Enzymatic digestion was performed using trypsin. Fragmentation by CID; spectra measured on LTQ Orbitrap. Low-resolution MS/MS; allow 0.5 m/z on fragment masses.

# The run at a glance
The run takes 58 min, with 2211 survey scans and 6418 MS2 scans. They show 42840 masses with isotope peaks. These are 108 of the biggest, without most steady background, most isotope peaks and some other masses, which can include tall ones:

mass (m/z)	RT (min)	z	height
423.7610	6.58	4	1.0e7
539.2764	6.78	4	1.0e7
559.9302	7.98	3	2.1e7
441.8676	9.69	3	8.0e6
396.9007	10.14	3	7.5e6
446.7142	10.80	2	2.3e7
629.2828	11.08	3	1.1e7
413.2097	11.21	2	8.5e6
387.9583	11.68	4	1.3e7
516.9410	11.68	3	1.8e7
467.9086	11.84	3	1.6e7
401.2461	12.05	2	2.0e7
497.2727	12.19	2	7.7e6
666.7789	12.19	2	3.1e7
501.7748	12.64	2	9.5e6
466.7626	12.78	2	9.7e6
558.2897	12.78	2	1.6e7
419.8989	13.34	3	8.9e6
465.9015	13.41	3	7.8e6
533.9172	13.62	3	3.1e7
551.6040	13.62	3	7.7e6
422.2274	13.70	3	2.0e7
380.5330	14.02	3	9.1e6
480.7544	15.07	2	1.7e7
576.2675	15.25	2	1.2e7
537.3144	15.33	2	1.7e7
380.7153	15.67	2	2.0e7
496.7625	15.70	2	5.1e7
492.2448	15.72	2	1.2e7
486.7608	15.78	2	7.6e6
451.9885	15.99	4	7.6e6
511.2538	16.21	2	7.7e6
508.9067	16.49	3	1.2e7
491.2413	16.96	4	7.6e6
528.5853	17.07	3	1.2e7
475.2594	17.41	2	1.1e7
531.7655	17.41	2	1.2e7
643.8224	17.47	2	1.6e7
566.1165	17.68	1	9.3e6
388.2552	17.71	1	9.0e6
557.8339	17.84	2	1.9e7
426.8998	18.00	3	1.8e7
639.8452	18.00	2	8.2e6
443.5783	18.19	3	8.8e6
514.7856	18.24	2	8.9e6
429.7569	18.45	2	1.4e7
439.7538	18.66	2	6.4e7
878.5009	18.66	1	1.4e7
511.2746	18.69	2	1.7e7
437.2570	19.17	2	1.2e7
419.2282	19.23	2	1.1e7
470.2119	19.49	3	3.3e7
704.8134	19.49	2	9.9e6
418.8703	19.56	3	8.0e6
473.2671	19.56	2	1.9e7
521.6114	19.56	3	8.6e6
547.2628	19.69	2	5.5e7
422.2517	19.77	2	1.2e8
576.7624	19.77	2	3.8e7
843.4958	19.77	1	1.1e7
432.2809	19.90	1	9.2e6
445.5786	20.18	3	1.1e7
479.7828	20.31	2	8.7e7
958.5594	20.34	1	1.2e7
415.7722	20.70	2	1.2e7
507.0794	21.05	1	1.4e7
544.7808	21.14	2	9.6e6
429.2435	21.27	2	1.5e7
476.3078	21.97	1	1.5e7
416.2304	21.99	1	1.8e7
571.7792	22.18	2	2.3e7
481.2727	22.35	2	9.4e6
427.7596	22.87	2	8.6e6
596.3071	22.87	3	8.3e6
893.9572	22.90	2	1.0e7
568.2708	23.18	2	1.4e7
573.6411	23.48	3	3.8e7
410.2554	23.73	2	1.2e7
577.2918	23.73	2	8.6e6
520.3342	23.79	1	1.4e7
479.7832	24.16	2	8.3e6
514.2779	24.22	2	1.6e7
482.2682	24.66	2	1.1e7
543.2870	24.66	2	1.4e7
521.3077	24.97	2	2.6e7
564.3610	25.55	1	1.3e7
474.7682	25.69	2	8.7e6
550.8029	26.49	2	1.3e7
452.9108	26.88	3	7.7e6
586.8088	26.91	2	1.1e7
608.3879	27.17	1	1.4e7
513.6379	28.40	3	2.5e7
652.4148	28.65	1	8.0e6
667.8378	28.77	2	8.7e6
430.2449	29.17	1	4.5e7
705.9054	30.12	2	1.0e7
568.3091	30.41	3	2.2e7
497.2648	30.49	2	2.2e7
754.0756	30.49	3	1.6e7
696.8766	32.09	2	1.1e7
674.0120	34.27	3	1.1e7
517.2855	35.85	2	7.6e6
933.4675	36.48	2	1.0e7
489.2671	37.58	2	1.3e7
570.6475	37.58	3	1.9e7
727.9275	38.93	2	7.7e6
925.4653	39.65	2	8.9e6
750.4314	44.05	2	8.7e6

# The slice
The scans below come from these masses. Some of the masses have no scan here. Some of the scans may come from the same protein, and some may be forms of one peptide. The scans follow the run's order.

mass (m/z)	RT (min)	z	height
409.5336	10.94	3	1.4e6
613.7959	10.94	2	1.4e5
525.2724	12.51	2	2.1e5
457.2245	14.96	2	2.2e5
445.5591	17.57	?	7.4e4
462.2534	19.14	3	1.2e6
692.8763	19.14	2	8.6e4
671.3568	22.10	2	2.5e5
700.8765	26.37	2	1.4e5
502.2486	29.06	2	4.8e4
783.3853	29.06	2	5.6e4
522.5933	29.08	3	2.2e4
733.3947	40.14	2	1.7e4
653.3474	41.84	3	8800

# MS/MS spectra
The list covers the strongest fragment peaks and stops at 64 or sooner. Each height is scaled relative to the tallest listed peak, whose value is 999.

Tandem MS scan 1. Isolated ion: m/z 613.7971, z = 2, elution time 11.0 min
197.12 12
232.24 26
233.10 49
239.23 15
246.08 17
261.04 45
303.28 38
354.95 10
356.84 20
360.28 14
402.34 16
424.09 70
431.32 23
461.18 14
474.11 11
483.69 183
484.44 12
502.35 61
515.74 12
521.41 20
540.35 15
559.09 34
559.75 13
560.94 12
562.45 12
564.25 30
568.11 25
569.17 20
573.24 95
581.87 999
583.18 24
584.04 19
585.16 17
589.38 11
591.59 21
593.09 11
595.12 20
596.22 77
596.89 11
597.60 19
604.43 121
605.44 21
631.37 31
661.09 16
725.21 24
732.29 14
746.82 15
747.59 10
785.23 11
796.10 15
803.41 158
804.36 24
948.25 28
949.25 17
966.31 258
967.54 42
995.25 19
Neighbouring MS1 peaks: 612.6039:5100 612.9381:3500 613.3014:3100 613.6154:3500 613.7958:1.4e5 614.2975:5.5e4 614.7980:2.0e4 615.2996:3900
Best match: M[Oxidation]IYGDEAKAGR
Reliability: 0.99
Matched peaks: y2 232.24, a2 233.10, b2 261.04, y3 303.28, b3 424.09, y4 431.32, y9++ 483.69, y5 502.35, b5 596.22, p-H2O++ 604.43, y6 631.37, b6 725.21, y8 803.41, y8 iso1 804.36, y9 966.31

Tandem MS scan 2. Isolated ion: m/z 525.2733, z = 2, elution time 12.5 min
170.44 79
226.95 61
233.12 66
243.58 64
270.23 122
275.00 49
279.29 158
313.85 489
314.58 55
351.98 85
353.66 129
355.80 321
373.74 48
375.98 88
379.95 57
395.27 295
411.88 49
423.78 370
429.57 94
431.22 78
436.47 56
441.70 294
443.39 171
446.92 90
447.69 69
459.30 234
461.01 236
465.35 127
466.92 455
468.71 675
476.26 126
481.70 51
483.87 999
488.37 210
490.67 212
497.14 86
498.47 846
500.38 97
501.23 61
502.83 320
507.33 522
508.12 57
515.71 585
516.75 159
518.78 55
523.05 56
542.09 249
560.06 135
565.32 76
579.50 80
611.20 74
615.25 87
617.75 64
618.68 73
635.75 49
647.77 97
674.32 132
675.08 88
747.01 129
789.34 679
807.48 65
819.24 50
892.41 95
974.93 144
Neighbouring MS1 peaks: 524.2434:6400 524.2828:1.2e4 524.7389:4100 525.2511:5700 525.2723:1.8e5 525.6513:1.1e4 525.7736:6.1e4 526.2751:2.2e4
Best match: LFDGGEQKR
Reliability: 0.99
Matched peaks: a2 233.12, b3 375.98, y7++ 395.27, y3 431.22, y8++ 468.71, y4 560.06, y6 674.32, y7 789.34

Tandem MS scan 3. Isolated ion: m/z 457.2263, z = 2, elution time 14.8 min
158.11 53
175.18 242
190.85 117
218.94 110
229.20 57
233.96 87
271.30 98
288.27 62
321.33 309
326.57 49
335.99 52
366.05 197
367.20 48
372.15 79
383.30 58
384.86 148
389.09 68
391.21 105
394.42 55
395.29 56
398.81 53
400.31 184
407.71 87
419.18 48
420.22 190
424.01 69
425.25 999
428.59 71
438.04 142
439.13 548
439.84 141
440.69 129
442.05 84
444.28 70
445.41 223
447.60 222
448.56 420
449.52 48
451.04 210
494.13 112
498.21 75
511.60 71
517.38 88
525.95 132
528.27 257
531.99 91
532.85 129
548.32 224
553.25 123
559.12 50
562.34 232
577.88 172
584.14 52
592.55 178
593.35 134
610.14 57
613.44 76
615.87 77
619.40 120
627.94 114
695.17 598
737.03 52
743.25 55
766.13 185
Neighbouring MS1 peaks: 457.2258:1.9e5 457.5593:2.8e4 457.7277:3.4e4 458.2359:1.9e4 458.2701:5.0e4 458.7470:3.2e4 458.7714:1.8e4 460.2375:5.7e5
Best match: M[Oxidation]AFQVSSK
Reliability: 0.99
Matched peaks: b2 218.94, y2 233.96, y3 321.33, b3 366.05, b3 iso1 367.20, y4 420.22, p-H2O++ 448.56, b4 494.13, y5 548.32, y6 695.17

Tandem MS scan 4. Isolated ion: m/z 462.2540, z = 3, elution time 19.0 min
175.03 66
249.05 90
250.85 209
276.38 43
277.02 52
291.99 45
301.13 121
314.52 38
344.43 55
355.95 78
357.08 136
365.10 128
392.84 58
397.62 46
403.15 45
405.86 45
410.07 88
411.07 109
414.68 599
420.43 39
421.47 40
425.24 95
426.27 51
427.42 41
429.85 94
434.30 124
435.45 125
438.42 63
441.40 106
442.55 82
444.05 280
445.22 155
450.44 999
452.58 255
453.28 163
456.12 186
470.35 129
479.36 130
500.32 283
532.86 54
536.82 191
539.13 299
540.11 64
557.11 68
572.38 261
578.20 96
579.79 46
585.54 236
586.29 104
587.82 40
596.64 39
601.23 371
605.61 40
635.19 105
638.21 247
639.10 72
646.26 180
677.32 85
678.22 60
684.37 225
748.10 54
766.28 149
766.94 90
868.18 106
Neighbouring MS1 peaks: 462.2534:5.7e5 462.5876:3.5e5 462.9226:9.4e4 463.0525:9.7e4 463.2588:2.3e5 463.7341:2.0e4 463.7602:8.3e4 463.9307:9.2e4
Best match: QLADEVKTPVER
Reliability: 0.99
Matched peaks: y1 175.03, y4++ 250.85, y5++ 301.13, y6++ 365.10, b7++ 392.84, y3 403.15, y7++ 414.68, b8-H2O++ 434.30, y8++ 479.36, y4 500.32, y9++ 536.82, b5 557.11, y10++ 572.38, y5 601.23

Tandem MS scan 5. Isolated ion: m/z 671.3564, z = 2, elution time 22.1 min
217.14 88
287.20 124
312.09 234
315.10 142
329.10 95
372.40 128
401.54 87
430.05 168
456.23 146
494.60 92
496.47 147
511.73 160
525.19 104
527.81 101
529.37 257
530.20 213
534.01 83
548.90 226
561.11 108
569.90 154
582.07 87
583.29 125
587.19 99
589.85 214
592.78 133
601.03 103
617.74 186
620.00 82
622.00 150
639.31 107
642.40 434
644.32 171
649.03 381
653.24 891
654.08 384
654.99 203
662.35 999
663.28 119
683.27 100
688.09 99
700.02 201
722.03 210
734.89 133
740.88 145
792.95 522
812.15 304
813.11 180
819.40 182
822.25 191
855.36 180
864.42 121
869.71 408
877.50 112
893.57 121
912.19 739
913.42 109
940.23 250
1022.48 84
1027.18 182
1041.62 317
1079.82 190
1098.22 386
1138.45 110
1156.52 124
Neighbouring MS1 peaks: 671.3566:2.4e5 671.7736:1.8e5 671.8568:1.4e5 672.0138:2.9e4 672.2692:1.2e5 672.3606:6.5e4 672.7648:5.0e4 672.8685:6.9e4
Best match: NADTQAVLVDAPK
Reliability: 0.99
Matched peaks: y3 315.10, y4 430.05, b6 601.03, y6 642.40, p-H2O++ 662.35, b7 700.02, y8 812.15, b9 912.19, y9 940.23, b10 1027.18, y10 1041.62, b11 1098.22, y11 1156.52

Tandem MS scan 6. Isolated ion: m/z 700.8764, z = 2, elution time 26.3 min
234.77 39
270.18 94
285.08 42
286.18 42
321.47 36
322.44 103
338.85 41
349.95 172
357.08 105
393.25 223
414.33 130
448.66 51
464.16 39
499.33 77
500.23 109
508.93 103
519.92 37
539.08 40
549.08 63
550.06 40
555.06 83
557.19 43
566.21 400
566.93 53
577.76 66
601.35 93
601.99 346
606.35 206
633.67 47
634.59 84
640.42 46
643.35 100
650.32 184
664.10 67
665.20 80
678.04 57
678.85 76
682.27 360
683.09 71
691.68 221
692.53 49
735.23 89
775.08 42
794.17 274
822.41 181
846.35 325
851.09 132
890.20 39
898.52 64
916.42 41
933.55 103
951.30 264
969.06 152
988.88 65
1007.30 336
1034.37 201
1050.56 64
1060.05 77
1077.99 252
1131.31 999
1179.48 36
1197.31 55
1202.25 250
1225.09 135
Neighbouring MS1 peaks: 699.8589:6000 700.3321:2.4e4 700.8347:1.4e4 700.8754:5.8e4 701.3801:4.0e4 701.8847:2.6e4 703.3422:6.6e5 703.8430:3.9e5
Best match: unassigned

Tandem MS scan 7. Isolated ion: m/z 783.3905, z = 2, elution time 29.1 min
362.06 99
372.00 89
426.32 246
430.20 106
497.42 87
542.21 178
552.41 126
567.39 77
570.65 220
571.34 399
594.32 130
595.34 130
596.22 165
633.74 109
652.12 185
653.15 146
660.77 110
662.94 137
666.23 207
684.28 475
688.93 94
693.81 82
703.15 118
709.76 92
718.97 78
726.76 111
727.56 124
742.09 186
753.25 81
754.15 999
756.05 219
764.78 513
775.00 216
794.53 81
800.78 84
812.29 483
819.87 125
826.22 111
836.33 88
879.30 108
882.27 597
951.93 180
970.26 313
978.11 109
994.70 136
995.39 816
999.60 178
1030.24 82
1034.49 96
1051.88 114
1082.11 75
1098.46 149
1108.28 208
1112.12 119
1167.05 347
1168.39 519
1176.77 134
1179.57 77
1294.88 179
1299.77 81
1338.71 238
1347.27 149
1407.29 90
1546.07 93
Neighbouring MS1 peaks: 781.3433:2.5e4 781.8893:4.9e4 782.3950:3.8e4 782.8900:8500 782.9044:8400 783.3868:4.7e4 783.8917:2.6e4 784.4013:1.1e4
Best match: TGDIALIQPDGYM[Oxidation]R
Reliability: 0.99
Matched peaks: a5 430.20, y4 542.21, b6 571.34, b7-H2O 666.23, b7 684.28, y6 754.15, b8 812.29, y7 882.27, y8 995.39, y9 1108.28, y10 1179.57

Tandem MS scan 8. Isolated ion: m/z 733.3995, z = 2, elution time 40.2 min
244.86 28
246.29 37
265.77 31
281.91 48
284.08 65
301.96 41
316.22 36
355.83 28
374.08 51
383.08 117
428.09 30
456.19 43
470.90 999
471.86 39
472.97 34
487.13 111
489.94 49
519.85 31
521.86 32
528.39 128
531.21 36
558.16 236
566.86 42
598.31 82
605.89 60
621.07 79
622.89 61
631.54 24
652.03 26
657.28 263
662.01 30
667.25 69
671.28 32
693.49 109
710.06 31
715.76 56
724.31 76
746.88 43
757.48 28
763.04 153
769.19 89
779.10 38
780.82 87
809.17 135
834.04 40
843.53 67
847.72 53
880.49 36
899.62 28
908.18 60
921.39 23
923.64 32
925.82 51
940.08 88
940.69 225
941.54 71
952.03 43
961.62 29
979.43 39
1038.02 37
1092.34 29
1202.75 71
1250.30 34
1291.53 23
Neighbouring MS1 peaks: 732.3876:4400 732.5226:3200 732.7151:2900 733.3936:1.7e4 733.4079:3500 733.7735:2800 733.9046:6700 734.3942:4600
Best match: [Gln->pyro-Glu]-QLGEDPWVAIKAR
Reliability: 0.99
Matched peaks: b3 281.91, y3 374.08, a4 383.08, y8++ 470.90, y4 487.13, y9++ 528.39, y5 558.16, y6 657.28, b7 809.17, b8 908.18, y8 940.69, y8 iso1 941.54, b9 979.43, b10 1092.34, b12 1291.53

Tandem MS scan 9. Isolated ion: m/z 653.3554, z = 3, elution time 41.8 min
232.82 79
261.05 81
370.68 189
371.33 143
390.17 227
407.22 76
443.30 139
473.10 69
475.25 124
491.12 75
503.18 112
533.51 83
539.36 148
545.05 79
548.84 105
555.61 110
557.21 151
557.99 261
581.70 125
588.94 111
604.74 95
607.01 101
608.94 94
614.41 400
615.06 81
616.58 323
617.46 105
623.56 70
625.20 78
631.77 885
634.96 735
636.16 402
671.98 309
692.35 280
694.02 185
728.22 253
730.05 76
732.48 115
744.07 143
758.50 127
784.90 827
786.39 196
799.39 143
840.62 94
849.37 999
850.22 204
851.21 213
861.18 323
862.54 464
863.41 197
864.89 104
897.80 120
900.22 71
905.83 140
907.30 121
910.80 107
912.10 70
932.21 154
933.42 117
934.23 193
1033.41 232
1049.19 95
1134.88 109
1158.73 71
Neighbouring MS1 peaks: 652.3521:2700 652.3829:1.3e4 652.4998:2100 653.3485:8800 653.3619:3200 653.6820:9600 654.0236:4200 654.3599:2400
Best match: M[Oxidation]LEILDIPREM[Oxidation]LPEVK
Reliability: 0.99
Matched peaks: b2 261.05, b3 390.17, a4 475.25, b4 503.18, y9++ 557.99, y10++ 614.41, b5 616.58, b5 iso1 617.46, y11++ 671.98, y6 732.48, b12++ 744.07, y13++ 784.90, y14-H2O++ 840.62, y14++ 849.37, y7 861.18

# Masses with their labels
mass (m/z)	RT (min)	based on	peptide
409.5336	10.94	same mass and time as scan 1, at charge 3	M[Oxidation]IYGDEAKAGR
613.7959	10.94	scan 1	M[Oxidation]IYGDEAKAGR
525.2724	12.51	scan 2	LFDGGEQKR
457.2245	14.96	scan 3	M[Oxidation]AFQVSSK
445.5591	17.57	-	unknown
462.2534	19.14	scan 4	QLADEVKTPVER
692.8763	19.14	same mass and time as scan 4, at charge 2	QLADEVKTPVER
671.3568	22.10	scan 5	NADTQAVLVDAPK
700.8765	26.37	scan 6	unknown
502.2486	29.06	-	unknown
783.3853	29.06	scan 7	TGDIALIQPDGYM[Oxidation]R
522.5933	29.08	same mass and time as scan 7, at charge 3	TGDIALIQPDGYM[Oxidation]R
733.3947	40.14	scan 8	[Gln->pyro-Glu]-QLGEDPWVAIKAR
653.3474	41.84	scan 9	M[Oxidation]LEILDIPREM[Oxidation]LPEVK